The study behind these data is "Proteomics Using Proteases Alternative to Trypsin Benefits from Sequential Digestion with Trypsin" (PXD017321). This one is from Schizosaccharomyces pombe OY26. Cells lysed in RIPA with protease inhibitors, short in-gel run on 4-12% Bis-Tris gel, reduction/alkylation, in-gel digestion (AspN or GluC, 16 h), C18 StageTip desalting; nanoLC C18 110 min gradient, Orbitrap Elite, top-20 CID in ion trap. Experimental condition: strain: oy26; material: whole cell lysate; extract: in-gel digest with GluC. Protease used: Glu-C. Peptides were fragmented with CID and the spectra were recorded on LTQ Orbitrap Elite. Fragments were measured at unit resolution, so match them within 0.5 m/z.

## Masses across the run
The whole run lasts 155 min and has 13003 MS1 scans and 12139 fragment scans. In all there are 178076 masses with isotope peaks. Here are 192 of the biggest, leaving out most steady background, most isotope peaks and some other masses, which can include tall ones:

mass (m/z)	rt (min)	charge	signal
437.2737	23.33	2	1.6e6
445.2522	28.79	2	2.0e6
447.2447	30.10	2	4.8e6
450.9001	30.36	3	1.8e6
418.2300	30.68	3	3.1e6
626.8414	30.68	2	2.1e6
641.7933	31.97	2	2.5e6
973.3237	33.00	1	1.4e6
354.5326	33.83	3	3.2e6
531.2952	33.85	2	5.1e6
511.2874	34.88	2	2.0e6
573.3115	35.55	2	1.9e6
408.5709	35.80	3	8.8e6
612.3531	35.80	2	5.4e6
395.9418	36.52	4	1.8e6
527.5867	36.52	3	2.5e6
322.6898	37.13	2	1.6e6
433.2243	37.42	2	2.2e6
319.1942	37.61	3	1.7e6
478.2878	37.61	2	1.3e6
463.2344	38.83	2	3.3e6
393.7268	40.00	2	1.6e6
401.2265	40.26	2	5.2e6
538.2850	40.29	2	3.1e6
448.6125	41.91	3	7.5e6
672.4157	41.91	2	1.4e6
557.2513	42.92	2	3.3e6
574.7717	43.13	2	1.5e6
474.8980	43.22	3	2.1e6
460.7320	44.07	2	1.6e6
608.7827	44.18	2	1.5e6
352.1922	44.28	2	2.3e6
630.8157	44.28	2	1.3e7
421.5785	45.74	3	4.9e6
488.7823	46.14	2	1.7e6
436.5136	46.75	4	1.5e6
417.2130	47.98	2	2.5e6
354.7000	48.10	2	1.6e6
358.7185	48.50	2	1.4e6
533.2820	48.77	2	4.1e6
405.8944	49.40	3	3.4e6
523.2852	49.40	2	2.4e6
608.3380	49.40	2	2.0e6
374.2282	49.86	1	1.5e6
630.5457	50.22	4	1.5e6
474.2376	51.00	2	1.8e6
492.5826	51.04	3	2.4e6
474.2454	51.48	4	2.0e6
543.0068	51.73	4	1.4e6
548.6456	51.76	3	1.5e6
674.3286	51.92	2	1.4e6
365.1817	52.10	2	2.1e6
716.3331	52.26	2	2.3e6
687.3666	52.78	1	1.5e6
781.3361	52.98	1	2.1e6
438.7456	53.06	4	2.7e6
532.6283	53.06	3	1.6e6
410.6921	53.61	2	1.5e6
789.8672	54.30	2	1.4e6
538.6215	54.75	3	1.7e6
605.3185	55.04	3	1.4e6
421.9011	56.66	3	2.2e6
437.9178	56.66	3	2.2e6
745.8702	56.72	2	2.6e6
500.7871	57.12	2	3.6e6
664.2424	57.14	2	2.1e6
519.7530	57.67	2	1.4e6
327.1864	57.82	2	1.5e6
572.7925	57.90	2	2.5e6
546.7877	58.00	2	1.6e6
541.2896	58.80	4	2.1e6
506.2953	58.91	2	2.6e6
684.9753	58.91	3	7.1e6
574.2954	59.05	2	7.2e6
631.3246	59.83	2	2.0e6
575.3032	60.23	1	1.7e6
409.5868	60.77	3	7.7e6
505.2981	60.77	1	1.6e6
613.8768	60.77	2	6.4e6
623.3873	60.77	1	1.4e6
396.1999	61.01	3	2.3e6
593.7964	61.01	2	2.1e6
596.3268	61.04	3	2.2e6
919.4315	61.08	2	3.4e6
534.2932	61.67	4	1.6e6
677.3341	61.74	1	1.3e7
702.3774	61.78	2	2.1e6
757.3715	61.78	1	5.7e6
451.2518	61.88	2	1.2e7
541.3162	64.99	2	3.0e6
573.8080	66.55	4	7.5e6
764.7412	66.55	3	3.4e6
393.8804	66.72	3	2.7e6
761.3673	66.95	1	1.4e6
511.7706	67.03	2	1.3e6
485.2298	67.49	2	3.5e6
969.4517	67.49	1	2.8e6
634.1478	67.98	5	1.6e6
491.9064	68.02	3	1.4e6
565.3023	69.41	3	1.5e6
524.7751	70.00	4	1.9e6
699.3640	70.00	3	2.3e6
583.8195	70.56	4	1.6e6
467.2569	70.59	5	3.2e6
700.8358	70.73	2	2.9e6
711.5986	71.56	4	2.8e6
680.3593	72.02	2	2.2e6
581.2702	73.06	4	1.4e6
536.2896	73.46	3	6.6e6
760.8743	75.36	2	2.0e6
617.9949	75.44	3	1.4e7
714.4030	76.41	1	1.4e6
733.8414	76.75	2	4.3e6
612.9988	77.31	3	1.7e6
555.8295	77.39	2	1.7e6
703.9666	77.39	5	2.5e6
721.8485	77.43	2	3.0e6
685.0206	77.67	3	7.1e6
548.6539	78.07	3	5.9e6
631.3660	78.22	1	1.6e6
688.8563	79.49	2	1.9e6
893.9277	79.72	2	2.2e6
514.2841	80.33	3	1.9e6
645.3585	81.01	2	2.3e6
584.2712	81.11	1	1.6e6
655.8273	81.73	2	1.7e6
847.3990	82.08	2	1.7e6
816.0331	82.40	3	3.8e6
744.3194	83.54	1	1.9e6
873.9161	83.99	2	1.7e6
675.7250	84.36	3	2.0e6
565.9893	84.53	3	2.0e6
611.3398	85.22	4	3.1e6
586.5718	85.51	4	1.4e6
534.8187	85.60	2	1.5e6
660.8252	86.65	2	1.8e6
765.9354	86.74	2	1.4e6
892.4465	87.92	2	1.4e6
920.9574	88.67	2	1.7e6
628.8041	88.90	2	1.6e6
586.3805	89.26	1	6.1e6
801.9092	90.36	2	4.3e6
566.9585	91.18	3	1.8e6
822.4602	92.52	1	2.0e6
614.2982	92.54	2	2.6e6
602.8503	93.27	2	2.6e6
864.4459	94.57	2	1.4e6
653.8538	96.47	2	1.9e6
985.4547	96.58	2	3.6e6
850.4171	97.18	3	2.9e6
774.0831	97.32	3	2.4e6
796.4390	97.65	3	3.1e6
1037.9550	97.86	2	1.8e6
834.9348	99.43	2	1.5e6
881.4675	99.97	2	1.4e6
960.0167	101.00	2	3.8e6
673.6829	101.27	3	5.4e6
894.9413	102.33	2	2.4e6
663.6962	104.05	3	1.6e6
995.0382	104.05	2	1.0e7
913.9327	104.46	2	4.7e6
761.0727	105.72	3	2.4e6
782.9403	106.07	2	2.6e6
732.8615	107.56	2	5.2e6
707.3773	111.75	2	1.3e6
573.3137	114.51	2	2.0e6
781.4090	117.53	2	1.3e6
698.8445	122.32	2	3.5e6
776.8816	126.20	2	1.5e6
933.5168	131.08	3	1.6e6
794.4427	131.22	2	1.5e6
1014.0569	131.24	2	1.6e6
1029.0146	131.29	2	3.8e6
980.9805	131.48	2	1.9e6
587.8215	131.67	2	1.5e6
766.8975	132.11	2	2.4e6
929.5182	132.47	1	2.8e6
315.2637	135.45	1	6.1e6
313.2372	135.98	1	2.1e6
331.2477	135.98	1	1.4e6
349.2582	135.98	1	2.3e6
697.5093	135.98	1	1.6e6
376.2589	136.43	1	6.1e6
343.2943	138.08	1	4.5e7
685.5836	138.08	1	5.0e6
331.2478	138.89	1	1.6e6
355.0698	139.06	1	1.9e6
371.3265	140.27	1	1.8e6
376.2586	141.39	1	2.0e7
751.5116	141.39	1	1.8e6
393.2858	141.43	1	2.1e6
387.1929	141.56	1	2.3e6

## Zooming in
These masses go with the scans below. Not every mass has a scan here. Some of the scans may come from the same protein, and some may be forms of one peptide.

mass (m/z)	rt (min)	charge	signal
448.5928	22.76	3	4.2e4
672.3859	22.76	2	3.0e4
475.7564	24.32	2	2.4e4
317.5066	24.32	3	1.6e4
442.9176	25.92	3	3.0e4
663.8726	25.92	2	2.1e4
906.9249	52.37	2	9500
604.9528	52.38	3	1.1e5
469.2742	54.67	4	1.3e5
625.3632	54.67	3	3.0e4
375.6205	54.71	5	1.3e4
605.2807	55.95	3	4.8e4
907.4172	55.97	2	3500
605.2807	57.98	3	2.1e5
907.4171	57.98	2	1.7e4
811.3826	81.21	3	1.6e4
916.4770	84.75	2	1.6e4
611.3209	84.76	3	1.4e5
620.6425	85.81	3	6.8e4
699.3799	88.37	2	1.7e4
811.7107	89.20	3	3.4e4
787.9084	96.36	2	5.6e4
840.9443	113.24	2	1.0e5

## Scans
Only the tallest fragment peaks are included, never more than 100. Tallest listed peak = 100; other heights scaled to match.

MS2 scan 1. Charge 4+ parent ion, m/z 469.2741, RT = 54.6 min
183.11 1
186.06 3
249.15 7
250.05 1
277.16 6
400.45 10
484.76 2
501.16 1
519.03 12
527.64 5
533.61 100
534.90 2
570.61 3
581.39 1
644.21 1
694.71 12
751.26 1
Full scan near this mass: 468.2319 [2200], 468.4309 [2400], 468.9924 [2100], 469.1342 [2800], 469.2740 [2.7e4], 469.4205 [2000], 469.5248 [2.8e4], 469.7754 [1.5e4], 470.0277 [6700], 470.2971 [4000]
Peak labels: 694.71 y13^2, 533.61 y15^3 +PI, 277.16 b2 +FE, 249.15 a2
Proposed peptide: FEPITTNALKKAKKGVE, probable
Protein: Probable asparagine--tRNA ligase, cytoplasmic (nrs1, O94567)

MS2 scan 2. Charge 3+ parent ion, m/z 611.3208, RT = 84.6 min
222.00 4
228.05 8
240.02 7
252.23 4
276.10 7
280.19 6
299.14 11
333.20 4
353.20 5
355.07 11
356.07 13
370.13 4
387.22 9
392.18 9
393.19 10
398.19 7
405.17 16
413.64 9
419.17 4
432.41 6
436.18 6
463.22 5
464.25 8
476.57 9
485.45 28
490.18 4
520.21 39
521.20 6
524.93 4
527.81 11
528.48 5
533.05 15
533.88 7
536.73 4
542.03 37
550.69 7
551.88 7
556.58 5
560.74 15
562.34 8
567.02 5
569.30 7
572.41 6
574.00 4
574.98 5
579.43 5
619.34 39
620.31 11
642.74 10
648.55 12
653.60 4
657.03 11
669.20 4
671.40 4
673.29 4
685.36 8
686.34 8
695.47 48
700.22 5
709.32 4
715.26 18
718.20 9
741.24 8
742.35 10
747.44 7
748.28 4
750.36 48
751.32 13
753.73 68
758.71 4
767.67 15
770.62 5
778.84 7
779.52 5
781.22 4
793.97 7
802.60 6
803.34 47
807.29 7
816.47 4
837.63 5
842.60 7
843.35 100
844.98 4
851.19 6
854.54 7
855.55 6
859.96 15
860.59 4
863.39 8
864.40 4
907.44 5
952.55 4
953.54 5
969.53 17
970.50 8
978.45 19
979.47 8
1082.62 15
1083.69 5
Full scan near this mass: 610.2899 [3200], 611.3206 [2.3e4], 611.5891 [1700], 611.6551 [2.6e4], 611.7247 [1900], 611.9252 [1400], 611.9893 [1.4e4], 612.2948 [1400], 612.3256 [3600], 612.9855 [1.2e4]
Peak labels: 276.10 y2 +KE, 405.17 y3 +E, 520.21 y4 +D, 619.34 y5 +V, 750.36 y6 +M, 863.39 y7 +L, 978.45 y8 +D, 718.20 y12^2, 767.67 y13^2 +V, 803.34 y14^2 +A, 859.96 y15^2 +N, 228.05 b2 +IN, 299.14 b3 +A, 398.19 b4 +V, 854.54 b8, 969.53 b9 +D, 485.45 b9^2, 1082.62 b10 +L, 542.03 b10^2, 657.03 b12^2 +MV, 843.35 b15^2 +DEK, 562.34 b15^3, 387.22 y3-H2O, 533.05 b10-H2O^2, 521.20 y4 iso1, 620.31 y5 iso1, 751.32 y6 iso1, 864.40 y7 iso1, 970.50 b9 iso1, 979.47 y8 iso1, 1083.69 b10 iso1
Proposed peptide: INAVKNTLDLMVDEKE, secure
Protein: Dihydroxy-acid dehydratase, mitochondrial (SPAC17G8.06c, Q10318)

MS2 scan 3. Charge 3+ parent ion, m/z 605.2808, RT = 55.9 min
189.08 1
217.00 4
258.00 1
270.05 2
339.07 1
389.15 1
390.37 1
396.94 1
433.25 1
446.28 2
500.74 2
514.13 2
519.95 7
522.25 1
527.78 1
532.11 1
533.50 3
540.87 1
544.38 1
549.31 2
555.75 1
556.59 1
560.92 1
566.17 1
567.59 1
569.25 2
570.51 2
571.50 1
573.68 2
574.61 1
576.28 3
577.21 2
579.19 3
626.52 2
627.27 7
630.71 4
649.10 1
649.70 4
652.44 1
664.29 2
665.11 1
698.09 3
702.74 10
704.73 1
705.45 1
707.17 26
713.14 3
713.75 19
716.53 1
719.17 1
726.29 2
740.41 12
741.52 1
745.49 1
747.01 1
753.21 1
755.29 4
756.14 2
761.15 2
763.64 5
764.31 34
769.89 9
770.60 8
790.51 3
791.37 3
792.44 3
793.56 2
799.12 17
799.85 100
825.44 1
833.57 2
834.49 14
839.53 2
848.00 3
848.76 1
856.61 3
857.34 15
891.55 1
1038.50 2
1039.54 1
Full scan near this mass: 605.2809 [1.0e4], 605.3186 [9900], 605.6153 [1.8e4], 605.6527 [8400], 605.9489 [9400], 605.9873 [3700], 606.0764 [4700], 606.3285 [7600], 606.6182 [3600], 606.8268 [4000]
Peak labels: 519.95 y9^2, 707.17 y12^2 +C[Carbamidomethyl]TI, 764.31 y13^2 +N, 799.85 y14^2 +A, 533.50 y14^3, 857.34 y15^2 +D, 217.00 b2 +TD, 790.51 y14-H2O^2, 848.00 y15-H2O^2
Proposed peptide: TDANC[Carbamidomethyl]TIFVKKN[Deamidated]GSEE, probable
Protein: Probable asparagine--tRNA ligase, cytoplasmic (nrs1, O94567)

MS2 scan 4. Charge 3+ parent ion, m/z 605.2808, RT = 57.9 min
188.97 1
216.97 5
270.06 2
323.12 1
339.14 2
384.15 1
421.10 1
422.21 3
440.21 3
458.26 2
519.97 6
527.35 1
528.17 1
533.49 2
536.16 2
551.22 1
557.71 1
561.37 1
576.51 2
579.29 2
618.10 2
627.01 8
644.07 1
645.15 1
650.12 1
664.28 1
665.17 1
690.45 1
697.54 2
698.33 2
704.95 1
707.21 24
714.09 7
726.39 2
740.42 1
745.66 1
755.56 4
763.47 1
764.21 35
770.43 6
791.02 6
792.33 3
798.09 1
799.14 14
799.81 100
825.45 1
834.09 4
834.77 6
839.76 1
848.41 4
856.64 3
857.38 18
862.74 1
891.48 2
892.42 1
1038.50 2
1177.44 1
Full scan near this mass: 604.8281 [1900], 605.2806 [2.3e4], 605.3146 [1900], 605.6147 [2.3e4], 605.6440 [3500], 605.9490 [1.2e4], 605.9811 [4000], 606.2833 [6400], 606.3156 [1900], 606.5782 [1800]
The same precursor as scan 3, but 2 min later. Recurring here: that scan's b2, y9^2, y12^2, y13^2, y14^2 and y15^2.
Peak labels: 792.33 y7, 519.97 y9^2 +FV, 576.51 y10^2 +I, 627.01 y11^2 +T, 707.21 y12^2 +C[Carbamidomethyl], 764.21 y13^2 +N, 799.81 y14^2 +A, 857.38 y15^2 +D, 216.97 b2 +TD, 834.09 b15^2
Proposed peptide: TDANC[Carbamidomethyl]TIFVKKN[Deamidated]GSEE, probable
Protein: Probable asparagine--tRNA ligase, cytoplasmic (nrs1, O94567)

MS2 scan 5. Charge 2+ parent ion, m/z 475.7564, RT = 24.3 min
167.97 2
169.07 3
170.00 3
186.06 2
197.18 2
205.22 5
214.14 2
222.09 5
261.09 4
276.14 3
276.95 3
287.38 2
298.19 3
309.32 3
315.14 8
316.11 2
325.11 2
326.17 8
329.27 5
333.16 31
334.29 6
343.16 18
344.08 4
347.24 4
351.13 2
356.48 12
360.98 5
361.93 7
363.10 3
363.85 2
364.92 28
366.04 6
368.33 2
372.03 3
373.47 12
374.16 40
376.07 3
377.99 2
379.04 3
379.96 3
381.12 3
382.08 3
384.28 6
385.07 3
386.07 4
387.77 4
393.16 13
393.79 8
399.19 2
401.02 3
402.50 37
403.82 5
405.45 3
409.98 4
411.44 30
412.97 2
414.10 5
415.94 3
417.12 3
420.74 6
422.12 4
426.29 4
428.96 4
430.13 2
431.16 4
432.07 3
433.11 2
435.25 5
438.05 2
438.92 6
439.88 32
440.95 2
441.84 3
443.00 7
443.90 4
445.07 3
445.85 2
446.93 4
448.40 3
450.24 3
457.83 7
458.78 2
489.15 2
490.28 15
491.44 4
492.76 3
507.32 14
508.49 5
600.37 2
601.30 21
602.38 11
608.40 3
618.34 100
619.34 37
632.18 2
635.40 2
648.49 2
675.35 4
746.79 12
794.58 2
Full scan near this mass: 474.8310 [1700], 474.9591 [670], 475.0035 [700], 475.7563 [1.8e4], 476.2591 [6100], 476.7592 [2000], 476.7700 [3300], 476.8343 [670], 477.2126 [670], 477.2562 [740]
Peak labels: 333.16 y3 +KGE, 608.40 y5 +FK, 214.14 b2 +RG, 343.16 b3 +E, 490.28 b4 +F, 618.34 b5 +K, 402.50 b7^2 +KG, 197.18 b2-NH3, 326.17 b3-NH3, 600.37 b5-H2O, 601.30 b5-NH3, 315.14 a3 or y3-H2O, 491.44 b4 iso1, 619.34 b5 iso1
Proposed peptide: RGEFKKGE, secure
Protein: Dihydroxy-acid dehydratase, mitochondrial (SPAC17G8.06c, Q10318)

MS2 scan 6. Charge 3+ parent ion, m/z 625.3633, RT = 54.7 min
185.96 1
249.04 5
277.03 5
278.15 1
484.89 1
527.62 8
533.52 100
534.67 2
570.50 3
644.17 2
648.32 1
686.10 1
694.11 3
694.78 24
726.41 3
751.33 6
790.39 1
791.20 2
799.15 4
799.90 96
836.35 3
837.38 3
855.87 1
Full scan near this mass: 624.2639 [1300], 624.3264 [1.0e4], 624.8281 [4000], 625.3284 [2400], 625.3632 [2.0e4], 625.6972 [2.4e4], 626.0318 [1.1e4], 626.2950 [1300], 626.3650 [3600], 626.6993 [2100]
The same neutral mass as scan 1, at another charge and at about the same time. Recurring here: scan 1's b2, y13^2 and y15^3.
Peak labels: 644.17 y12^2, 694.78 y13^2 +T, 751.33 y14^2 +I, 799.90 y15^2 +P, 533.52 y15^3, 277.03 b2 +FE, 249.04 a2
Proposed peptide: FEPITTNALKKAKKGVE, probable
Protein: Probable asparagine--tRNA ligase, cytoplasmic (nrs1, O94567)

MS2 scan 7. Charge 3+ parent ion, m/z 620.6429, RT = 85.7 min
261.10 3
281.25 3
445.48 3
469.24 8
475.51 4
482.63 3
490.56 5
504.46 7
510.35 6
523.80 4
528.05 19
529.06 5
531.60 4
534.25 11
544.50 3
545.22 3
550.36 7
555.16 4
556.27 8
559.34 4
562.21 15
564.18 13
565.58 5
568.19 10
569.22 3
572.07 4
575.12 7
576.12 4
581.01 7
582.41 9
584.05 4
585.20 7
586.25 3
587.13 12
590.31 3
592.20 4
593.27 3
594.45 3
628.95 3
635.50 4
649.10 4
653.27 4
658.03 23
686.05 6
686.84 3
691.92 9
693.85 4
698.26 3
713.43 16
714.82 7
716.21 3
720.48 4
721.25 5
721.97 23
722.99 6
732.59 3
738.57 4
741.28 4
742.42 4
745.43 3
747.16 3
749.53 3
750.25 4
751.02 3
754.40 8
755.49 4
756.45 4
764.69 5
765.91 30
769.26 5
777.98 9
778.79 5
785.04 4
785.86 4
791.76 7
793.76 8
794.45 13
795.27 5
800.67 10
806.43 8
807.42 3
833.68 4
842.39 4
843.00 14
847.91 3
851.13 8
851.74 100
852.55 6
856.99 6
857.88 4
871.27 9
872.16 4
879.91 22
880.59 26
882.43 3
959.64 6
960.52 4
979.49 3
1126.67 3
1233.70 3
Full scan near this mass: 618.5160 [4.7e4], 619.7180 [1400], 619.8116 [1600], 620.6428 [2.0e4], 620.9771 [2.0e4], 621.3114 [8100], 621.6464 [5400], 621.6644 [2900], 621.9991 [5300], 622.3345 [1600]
Peak labels: 261.10 y2 +LE, 469.24 y4 +HA, 582.41 y5 +I, 653.27 y6 +A, 754.40 y7 +T, 882.43 y8 +K, 1126.67 y10 +PF, 658.03 y12^2 +TS, 721.97 y13^2 +Q, 851.74 y16^2 +N[Deamidated]GS, 568.19 y16^3, 879.91 y17^2 +G, 587.13 y17^3, 800.67 b16^2, 534.25 b16^3, 528.05 b6-H2O or b16-H2O^3, 564.18 y10^2 or y5-H2O, 755.49 y7 iso1
Proposed peptide: TGN[Deamidated]GSQTSPFKTAIHALE, favoured; alternatively TGNGSQ[Deamidated]TSPFKTAIHALE, outside chance
Protein: Probable asparagine--tRNA ligase, cytoplasmic (nrs1, O94567)

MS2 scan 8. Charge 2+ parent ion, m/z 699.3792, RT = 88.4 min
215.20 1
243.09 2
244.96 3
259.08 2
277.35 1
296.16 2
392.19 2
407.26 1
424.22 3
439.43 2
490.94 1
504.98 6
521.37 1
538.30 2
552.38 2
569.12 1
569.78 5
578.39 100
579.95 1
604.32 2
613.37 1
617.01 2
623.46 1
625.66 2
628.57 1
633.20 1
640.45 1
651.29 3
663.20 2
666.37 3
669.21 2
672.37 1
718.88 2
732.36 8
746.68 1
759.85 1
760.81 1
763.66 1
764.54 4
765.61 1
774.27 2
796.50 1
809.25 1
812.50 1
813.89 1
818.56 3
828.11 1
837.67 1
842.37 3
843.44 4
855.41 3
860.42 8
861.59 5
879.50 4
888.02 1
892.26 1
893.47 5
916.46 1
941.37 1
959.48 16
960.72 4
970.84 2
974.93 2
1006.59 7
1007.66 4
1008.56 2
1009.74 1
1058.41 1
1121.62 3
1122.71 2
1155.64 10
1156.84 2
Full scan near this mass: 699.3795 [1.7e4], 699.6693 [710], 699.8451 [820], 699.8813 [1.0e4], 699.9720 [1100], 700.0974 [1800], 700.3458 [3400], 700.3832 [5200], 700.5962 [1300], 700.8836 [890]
Peak labels: 604.32 y5, 732.36 y6 +K, 860.42 y7 +Q, 959.48 y8 +V, 1155.64 y10 +PV, 578.39 y10^2, 243.09 b2 +LE, 538.30 b5 +PVV, 666.37 b6 +Q, 893.47 b8 +KV, 1006.59 b9 +L, 1121.62 b10 +D, 842.37 y7-H2O, 843.44 y7-NH3, 861.59 y7 iso1, 1007.66 b9 iso1, 1122.71 b10 iso1, 1156.84 y10 iso1
Proposed peptide: LEPVVQKVLDEE, secure
Protein: ATP-dependent RNA helicase drs1 (drs1, Q09903)

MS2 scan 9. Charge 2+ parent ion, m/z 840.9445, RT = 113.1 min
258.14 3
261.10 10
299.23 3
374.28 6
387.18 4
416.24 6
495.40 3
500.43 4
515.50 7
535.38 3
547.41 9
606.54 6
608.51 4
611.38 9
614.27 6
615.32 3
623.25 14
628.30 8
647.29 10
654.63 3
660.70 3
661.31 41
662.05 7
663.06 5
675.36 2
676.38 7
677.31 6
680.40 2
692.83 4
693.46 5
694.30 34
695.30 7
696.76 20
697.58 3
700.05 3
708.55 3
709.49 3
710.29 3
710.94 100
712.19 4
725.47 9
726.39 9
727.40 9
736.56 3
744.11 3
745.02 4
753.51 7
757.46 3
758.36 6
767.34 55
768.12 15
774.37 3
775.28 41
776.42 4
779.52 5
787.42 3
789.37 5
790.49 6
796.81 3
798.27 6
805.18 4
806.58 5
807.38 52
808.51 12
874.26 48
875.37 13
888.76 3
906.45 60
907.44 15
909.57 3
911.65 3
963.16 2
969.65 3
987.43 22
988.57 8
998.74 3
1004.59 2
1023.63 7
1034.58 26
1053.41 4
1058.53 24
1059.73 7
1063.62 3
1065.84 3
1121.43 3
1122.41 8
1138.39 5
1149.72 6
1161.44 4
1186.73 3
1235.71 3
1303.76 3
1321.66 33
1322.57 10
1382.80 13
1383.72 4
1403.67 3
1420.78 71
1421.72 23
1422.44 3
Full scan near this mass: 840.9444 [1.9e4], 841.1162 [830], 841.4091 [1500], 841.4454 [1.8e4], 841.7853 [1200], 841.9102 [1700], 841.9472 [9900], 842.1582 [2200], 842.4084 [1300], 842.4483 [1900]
Peak labels: 261.10 y2 +IE, 647.29 y6, 775.28 y7 +Q, 874.26 y8 +V, 987.43 y9 +L, 1058.53 y10 +A, 1382.80 y14, 299.23 b3 +AQV, 623.25 b7, 694.30 b8 +A, 807.38 b9 +L, 906.45 b10 +V, 1034.58 b11 +Q, 1149.72 b12 +D, 1321.66 b14 +GD, 1420.78 b15 +V, 758.36 y7-NH3, 676.38 b8-H2O, 789.37 b9-H2O, 790.49 b9-NH3, 1403.67 b15-NH3, 695.30 b8 iso1, 776.42 y7 iso1, 808.51 b9 iso1, 875.37 y8 iso1, 907.44 b10 iso1, 988.57 y9 iso1, 1322.57 b14 iso1, 1383.72 y14 iso1, 1421.72 b15 iso1
Proposed peptide: AQVGGPIALVQDGDVIE, secure
Protein: Dihydroxy-acid dehydratase, mitochondrial (SPAC17G8.06c, Q10318)

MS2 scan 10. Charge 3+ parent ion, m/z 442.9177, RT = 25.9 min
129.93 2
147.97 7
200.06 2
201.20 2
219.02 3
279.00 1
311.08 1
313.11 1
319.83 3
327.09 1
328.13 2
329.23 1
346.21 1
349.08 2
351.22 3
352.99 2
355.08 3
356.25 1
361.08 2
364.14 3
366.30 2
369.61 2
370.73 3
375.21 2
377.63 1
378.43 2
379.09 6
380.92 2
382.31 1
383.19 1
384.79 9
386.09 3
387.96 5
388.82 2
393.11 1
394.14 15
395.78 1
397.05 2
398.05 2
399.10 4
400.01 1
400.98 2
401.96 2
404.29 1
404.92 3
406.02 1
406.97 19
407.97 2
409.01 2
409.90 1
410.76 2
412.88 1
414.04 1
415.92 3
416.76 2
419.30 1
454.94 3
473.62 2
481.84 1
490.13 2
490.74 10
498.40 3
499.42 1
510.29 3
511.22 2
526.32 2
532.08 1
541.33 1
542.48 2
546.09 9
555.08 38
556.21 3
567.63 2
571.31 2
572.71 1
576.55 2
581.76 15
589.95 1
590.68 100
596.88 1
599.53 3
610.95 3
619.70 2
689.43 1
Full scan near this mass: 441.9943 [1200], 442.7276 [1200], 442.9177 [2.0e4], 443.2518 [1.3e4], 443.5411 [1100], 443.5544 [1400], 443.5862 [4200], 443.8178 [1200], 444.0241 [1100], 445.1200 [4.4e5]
Peak labels: 147.97 y1 +E, 219.02 y2 +A, 510.29 b5, 319.83 b6^2 +K, 454.94 b9^2 +AKA, 490.74 b10^2 +A, 555.08 b11^2 +E, 590.68 b12^2 +A, 394.14 b12^3, 364.14 b4-H2O, 546.09 b11-H2O^2, 581.76 b12-NH3^2 or b12-H2O^2
Proposed peptide: [Gln->pyro-Glu]-QAAKKKAKAAEAE, secure
Protein: Probable asparagine--tRNA ligase, cytoplasmic (nrs1, O94567)

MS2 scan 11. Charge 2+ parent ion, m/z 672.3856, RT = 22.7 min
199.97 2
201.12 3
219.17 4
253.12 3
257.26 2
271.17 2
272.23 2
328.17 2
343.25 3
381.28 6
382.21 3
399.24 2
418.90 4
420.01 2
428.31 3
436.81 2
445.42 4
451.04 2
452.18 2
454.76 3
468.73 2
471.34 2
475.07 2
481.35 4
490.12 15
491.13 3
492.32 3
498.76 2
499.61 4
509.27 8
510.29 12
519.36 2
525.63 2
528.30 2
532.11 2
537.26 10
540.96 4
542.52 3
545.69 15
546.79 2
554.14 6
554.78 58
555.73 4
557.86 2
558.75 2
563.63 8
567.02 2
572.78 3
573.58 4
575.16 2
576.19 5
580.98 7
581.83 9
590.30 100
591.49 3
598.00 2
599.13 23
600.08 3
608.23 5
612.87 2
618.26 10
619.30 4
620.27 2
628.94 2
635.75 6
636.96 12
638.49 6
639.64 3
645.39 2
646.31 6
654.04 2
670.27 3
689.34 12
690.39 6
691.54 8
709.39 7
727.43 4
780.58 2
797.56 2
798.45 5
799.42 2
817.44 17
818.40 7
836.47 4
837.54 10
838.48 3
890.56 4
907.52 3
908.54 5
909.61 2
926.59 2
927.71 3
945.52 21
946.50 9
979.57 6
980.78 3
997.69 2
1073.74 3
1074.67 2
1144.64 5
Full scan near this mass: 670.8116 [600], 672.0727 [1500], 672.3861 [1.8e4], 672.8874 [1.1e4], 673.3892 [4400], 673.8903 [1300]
Peak labels: 219.17 y2 +AE, 490.12 y5 +AAE, 618.26 y6 +K, 689.34 y7 +A, 817.44 y8 +K, 945.52 y9 +K, 537.26 y10^2 +K, 1144.64 y11 +A, 271.17 b3 +QAA, 399.24 b4 +K, 201.12 y2-H2O, 253.12 b3-H2O, 381.28 b4-H2O, 509.27 b5-H2O, 510.29 b5-NH3, 638.49 b6-NH3, 709.39 b7-NH3, 836.47 b8-H2O, 837.54 b8-NH3, 907.52 b9-H2O, 908.54 b9-NH3, 979.57 b10-NH3, 554.78 b11-H2O^2 or b11-NH3^2, 563.63 b11^2 or y11-H2O^2, 590.30 b12-H2O^2 or b12-NH3^2, 491.13 y5 iso1, 619.30 y6 iso1, 639.64 b6-NH3 iso1, 690.39 y7 iso1, 818.40 y8 iso1, 838.48 b8-NH3 iso1, 909.61 b9-NH3 iso1, 946.50 y9 iso1
Proposed peptide: QAAKKKAKAAEAE, secure
Protein: Probable asparagine--tRNA ligase, cytoplasmic (nrs1, O94567)

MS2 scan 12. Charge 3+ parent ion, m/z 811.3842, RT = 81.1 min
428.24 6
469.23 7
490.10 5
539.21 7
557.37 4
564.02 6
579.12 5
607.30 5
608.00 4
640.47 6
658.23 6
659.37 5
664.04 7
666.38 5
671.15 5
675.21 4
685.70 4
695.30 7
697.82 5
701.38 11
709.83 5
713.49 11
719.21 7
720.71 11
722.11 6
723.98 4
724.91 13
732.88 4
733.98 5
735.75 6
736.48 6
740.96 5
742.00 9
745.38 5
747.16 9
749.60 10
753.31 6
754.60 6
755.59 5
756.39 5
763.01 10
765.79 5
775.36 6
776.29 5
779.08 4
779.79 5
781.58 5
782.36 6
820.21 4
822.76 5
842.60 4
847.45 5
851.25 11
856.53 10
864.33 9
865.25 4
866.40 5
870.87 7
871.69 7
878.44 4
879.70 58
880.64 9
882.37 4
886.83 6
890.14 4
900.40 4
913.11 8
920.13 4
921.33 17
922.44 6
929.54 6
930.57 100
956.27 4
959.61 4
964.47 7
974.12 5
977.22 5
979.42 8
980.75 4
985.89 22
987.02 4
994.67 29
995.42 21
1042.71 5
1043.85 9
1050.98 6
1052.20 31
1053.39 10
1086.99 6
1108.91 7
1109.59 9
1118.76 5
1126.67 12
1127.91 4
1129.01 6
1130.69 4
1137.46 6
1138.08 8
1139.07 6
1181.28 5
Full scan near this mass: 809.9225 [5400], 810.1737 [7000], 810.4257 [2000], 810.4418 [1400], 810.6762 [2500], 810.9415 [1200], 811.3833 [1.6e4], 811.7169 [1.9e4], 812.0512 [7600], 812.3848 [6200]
Peak labels: 469.23 y4, 1126.67 y10, 851.25 y16^2, 879.70 y17^2 +G, 994.67 y19^2 +ET, 1052.20 y20^2 +D, 675.21 b7, 701.38 b21^3, 724.91 b22^3 +A
Proposed peptide: ASGNDETGNGSQTSPFKTAIHALE, secure
Protein: Probable asparagine--tRNA ligase, cytoplasmic (nrs1, O94567)

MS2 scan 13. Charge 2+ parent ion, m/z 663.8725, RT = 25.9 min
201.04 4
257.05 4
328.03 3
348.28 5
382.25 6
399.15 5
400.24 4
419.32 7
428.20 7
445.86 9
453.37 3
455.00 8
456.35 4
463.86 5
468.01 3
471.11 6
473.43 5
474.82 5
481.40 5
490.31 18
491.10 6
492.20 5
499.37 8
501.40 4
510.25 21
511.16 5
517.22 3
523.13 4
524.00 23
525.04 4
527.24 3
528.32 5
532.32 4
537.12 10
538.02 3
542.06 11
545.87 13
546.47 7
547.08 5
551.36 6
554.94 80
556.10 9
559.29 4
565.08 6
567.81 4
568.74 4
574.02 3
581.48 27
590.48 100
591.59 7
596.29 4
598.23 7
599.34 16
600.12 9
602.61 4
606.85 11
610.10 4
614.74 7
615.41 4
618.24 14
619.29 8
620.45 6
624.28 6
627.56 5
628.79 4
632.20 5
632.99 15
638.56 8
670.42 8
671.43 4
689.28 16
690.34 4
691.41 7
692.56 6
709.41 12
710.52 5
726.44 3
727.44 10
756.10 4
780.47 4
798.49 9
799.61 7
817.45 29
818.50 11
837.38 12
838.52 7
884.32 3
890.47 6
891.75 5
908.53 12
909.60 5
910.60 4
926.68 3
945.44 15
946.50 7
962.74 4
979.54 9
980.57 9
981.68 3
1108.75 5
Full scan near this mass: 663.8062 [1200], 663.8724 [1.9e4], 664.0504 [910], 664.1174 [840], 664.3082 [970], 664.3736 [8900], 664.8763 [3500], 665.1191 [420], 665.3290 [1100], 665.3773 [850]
The same neutral mass as scan 10, in a different charge state and at about the same time. Recurring here: that scan's b5, b11^2 and b12^2.
Peak labels: 618.24 y6, 689.28 y7 +A, 817.45 y8 +K, 945.44 y9 +K, 382.25 b4, 510.25 b5 +K, 709.41 b7 +KA, 837.38 b8 +K, 908.53 b9 +A, 979.54 b10 +A, 554.94 b11^2 +E, 590.48 b12^2 +A, 201.04 y2-H2O, 599.34 y12-H2O^2, 691.41 b7-H2O, 890.47 b9-H2O, 490.31 b10^2 or y5, 511.16 b5 iso1, 690.34 y7 iso1, 710.52 b7 iso1, 818.50 y8 iso1, 838.52 b8 iso1, 909.60 b9 iso1, 946.50 y9 iso1
Proposed peptide: [Gln->pyro-Glu]-QAAKKKAKAAEAE, secure
Protein: Probable asparagine--tRNA ligase, cytoplasmic (nrs1, O94567)

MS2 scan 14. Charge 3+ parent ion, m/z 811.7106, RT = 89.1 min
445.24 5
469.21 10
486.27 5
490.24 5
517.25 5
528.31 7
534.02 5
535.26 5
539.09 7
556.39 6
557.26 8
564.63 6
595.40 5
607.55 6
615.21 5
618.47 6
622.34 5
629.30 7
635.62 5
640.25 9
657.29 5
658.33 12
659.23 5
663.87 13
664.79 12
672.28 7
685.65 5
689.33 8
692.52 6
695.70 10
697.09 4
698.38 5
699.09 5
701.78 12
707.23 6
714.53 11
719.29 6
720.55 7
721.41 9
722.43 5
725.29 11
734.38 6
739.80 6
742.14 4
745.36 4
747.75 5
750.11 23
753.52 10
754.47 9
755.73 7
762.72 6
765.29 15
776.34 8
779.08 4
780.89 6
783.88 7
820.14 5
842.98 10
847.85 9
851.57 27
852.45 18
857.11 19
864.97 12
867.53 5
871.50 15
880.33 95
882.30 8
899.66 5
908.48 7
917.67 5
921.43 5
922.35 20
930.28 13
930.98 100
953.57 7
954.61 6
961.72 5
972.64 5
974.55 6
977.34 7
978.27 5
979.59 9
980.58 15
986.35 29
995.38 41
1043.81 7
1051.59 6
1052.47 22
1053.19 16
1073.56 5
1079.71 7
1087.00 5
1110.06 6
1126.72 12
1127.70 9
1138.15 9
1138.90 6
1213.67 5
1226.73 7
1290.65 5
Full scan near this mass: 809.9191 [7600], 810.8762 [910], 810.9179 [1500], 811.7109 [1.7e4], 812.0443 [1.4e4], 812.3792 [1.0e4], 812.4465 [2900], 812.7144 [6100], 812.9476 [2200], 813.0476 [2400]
Compared with scan 12, the neutral mass is about 0.98 Da heavier. Recurring here: that scan's b22^3, y4, y10, y16^2 and y20^2.
Peak labels: 469.21 y4, 1126.72 y10, 1213.67 y11 +S, 765.29 y14^2 +SQT, 851.57 y16^2 +N[Deamidated]G, 880.33 y17^2 +G, 930.28 y18^2 +T, 995.38 y19^2 +E, 663.87 y19^3, 1052.47 y20^2 +D, 1138.15 y22^2 +GN, 445.24 b5, 725.29 b22^3, 1127.70 y10 iso1
Proposed peptide: ASGNDETGN[Deamidated]GSQTSPFKTAIHALE, probable; alternatively ASGNDETGNGSQ[Deamidated]TSPFKTAIHALE, outside chance
Protein: Probable asparagine--tRNA ligase, cytoplasmic (nrs1, O94567)

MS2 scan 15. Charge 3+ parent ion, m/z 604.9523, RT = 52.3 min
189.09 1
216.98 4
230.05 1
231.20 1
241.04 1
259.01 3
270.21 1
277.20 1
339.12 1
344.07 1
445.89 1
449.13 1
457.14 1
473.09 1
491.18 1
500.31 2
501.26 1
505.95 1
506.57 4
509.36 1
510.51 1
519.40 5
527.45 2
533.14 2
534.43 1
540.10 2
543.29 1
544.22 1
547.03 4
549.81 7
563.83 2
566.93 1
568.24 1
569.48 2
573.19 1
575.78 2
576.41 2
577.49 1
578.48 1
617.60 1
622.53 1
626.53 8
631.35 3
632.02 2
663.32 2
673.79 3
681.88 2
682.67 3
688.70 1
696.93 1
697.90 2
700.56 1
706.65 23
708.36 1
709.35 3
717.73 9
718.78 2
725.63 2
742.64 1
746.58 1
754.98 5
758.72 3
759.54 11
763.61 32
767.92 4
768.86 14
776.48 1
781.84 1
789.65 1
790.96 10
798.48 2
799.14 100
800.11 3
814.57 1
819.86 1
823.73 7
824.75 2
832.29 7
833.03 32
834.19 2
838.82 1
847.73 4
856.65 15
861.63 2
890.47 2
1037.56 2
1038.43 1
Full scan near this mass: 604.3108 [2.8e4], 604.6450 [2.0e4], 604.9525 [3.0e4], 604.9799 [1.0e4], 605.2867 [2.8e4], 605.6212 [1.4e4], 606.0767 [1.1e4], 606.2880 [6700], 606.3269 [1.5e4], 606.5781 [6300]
Peak labels: 1037.56 y9, 519.40 y9^2, 626.53 y11^2 +TI, 706.65 y12^2 +C[Carbamidomethyl], 763.61 y13^2 +N, 799.14 y14^2 +A, 856.65 y15^2 +D, 216.98 b2 +TD, 768.86 b14^2, 833.03 b15^2 +E, 259.01 y2-H2O, 759.54 b7-NH3 or b14-H2O^2, 1038.43 y9 iso1
Proposed peptide: TDANC[Carbamidomethyl]TIFVKKNGSEE, secure
Protein: Probable asparagine--tRNA ligase, cytoplasmic (nrs1, O94567)

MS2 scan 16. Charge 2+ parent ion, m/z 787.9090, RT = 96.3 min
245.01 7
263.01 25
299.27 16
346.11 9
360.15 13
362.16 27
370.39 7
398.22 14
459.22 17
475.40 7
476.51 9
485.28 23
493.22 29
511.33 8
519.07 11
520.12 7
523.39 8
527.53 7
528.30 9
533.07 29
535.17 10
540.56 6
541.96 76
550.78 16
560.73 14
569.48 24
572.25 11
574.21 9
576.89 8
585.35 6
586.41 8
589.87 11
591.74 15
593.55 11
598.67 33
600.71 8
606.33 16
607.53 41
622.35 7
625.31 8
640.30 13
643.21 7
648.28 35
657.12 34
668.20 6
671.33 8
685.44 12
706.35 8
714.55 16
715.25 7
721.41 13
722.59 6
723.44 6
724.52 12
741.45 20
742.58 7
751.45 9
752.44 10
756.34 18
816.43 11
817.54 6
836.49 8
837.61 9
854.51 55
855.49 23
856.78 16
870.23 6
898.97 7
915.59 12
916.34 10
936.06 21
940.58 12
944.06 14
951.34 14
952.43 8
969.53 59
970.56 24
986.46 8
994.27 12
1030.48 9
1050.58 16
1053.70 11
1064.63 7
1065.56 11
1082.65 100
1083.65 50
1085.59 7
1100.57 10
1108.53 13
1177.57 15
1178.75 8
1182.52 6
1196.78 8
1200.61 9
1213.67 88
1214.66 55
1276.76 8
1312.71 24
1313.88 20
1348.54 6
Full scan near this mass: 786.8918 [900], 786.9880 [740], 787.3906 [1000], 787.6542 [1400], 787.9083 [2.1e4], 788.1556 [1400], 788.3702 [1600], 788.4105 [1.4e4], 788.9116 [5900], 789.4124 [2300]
Relative to scan 2, the neutral mass is about 257.14 Da lighter. Shared peaks include that scan's b3, b4, b8, b9, b10, b10^2 and b12^2. Moved by the same mass: that scan's y4 to 263.01 (y2 here), y5 to 362.16 (y3 here), y6 to 493.22 (y4 here), y7 to 606.33 (y5 here), y8 to 721.41 (y6 here).
Peak labels: 263.01 y2 +DE, 362.16 y3 +V, 493.22 y4 +M, 606.33 y5 +L, 721.41 y6 +D, 1177.57 y10, 1276.76 y11 +V, 299.27 b3 +INA, 398.22 b4 +V, 640.30 b6 +KN, 741.45 b7 +T, 854.51 b8 +L, 969.53 b9 +D, 1082.65 b10 +L, 541.96 b10^2, 1213.67 b11 +M, 607.53 b11^2, 1312.71 b12 +V, 657.12 b12^2, 245.01 y2-H2O, 816.43 y7-H2O, 622.35 b6-H2O, 836.49 b8-H2O, 1064.63 b10-H2O, 1065.56 b10-NH3, 1196.78 b11-NH3, 370.39 a4, 722.59 y6 iso1, 742.58 b7 iso1, 817.54 y7-H2O iso1, 855.49 b8 iso1, 970.56 b9 iso1, 1083.65 b10 iso1, 1178.75 y10 iso1, 1214.66 b11 iso1, 1313.88 b12 iso1
Proposed peptide: INAVKNTLDLMVDE, secure
Protein: Dihydroxy-acid dehydratase, mitochondrial (SPAC17G8.06c, Q10318)

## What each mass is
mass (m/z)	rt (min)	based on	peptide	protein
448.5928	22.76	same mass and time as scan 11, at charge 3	QAAKKKAKAAEAE	nrs1
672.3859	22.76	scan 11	QAAKKKAKAAEAE	nrs1
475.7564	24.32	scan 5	RGEFKKGE	SPAC17G8.06c
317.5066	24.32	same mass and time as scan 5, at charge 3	RGEFKKGE	SPAC17G8.06c
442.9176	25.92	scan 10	[Gln->pyro-Glu]-QAAKKKAKAAEAE	nrs1
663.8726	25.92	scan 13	[Gln->pyro-Glu]-QAAKKKAKAAEAE	nrs1
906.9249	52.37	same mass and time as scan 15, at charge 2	TDANC[Carbamidomethyl]TIFVKKNGSEE	nrs1
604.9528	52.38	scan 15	TDANC[Carbamidomethyl]TIFVKKNGSEE	nrs1
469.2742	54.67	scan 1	FEPITTNALKKAKKGVE	nrs1
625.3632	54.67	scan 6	FEPITTNALKKAKKGVE	nrs1
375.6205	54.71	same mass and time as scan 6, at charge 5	FEPITTNALKKAKKGVE	nrs1
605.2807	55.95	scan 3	TDANC[Carbamidomethyl]TIFVKKN[Deamidated]GSEE	nrs1
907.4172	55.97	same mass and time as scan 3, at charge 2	TDANC[Carbamidomethyl]TIFVKKN[Deamidated]GSEE	nrs1
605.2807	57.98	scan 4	TDANC[Carbamidomethyl]TIFVKKN[Deamidated]GSEE	nrs1
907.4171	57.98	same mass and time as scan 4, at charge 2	TDANC[Carbamidomethyl]TIFVKKN[Deamidated]GSEE	nrs1
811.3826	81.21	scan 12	ASGNDETGNGSQTSPFKTAIHALE	nrs1
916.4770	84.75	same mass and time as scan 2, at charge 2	INAVKNTLDLMVDEKE	SPAC17G8.06c
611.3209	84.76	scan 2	INAVKNTLDLMVDEKE	SPAC17G8.06c
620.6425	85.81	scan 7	TGN[Deamidated]GSQTSPFKTAIHALE (site uncertain)	nrs1
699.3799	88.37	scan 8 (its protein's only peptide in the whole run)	LEPVVQKVLDEE	drs1 (rests on one peptide)
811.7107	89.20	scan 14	ASGNDETGN[Deamidated]GSQTSPFKTAIHALE (site uncertain)	nrs1
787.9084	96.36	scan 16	INAVKNTLDLMVDE	SPAC17G8.06c
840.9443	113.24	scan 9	AQVGGPIALVQDGDVIE	SPAC17G8.06c

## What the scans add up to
- Scans 1, 3, 4, 6, 7, 10, 11, 12, 13, 14 and 15: 5 peptides of Probable asparagine--tRNA ligase, cytoplasmic (nrs1, O94567). These scans cover residues 24-93 of its 568 residues.
- Scans 2, 5, 9 and 16: 4 peptides of Dihydroxy-acid dehydratase, mitochondrial (SPAC17G8.06c, Q10318). These scans cover residues 459-466 and 526-558 of its 598 residues.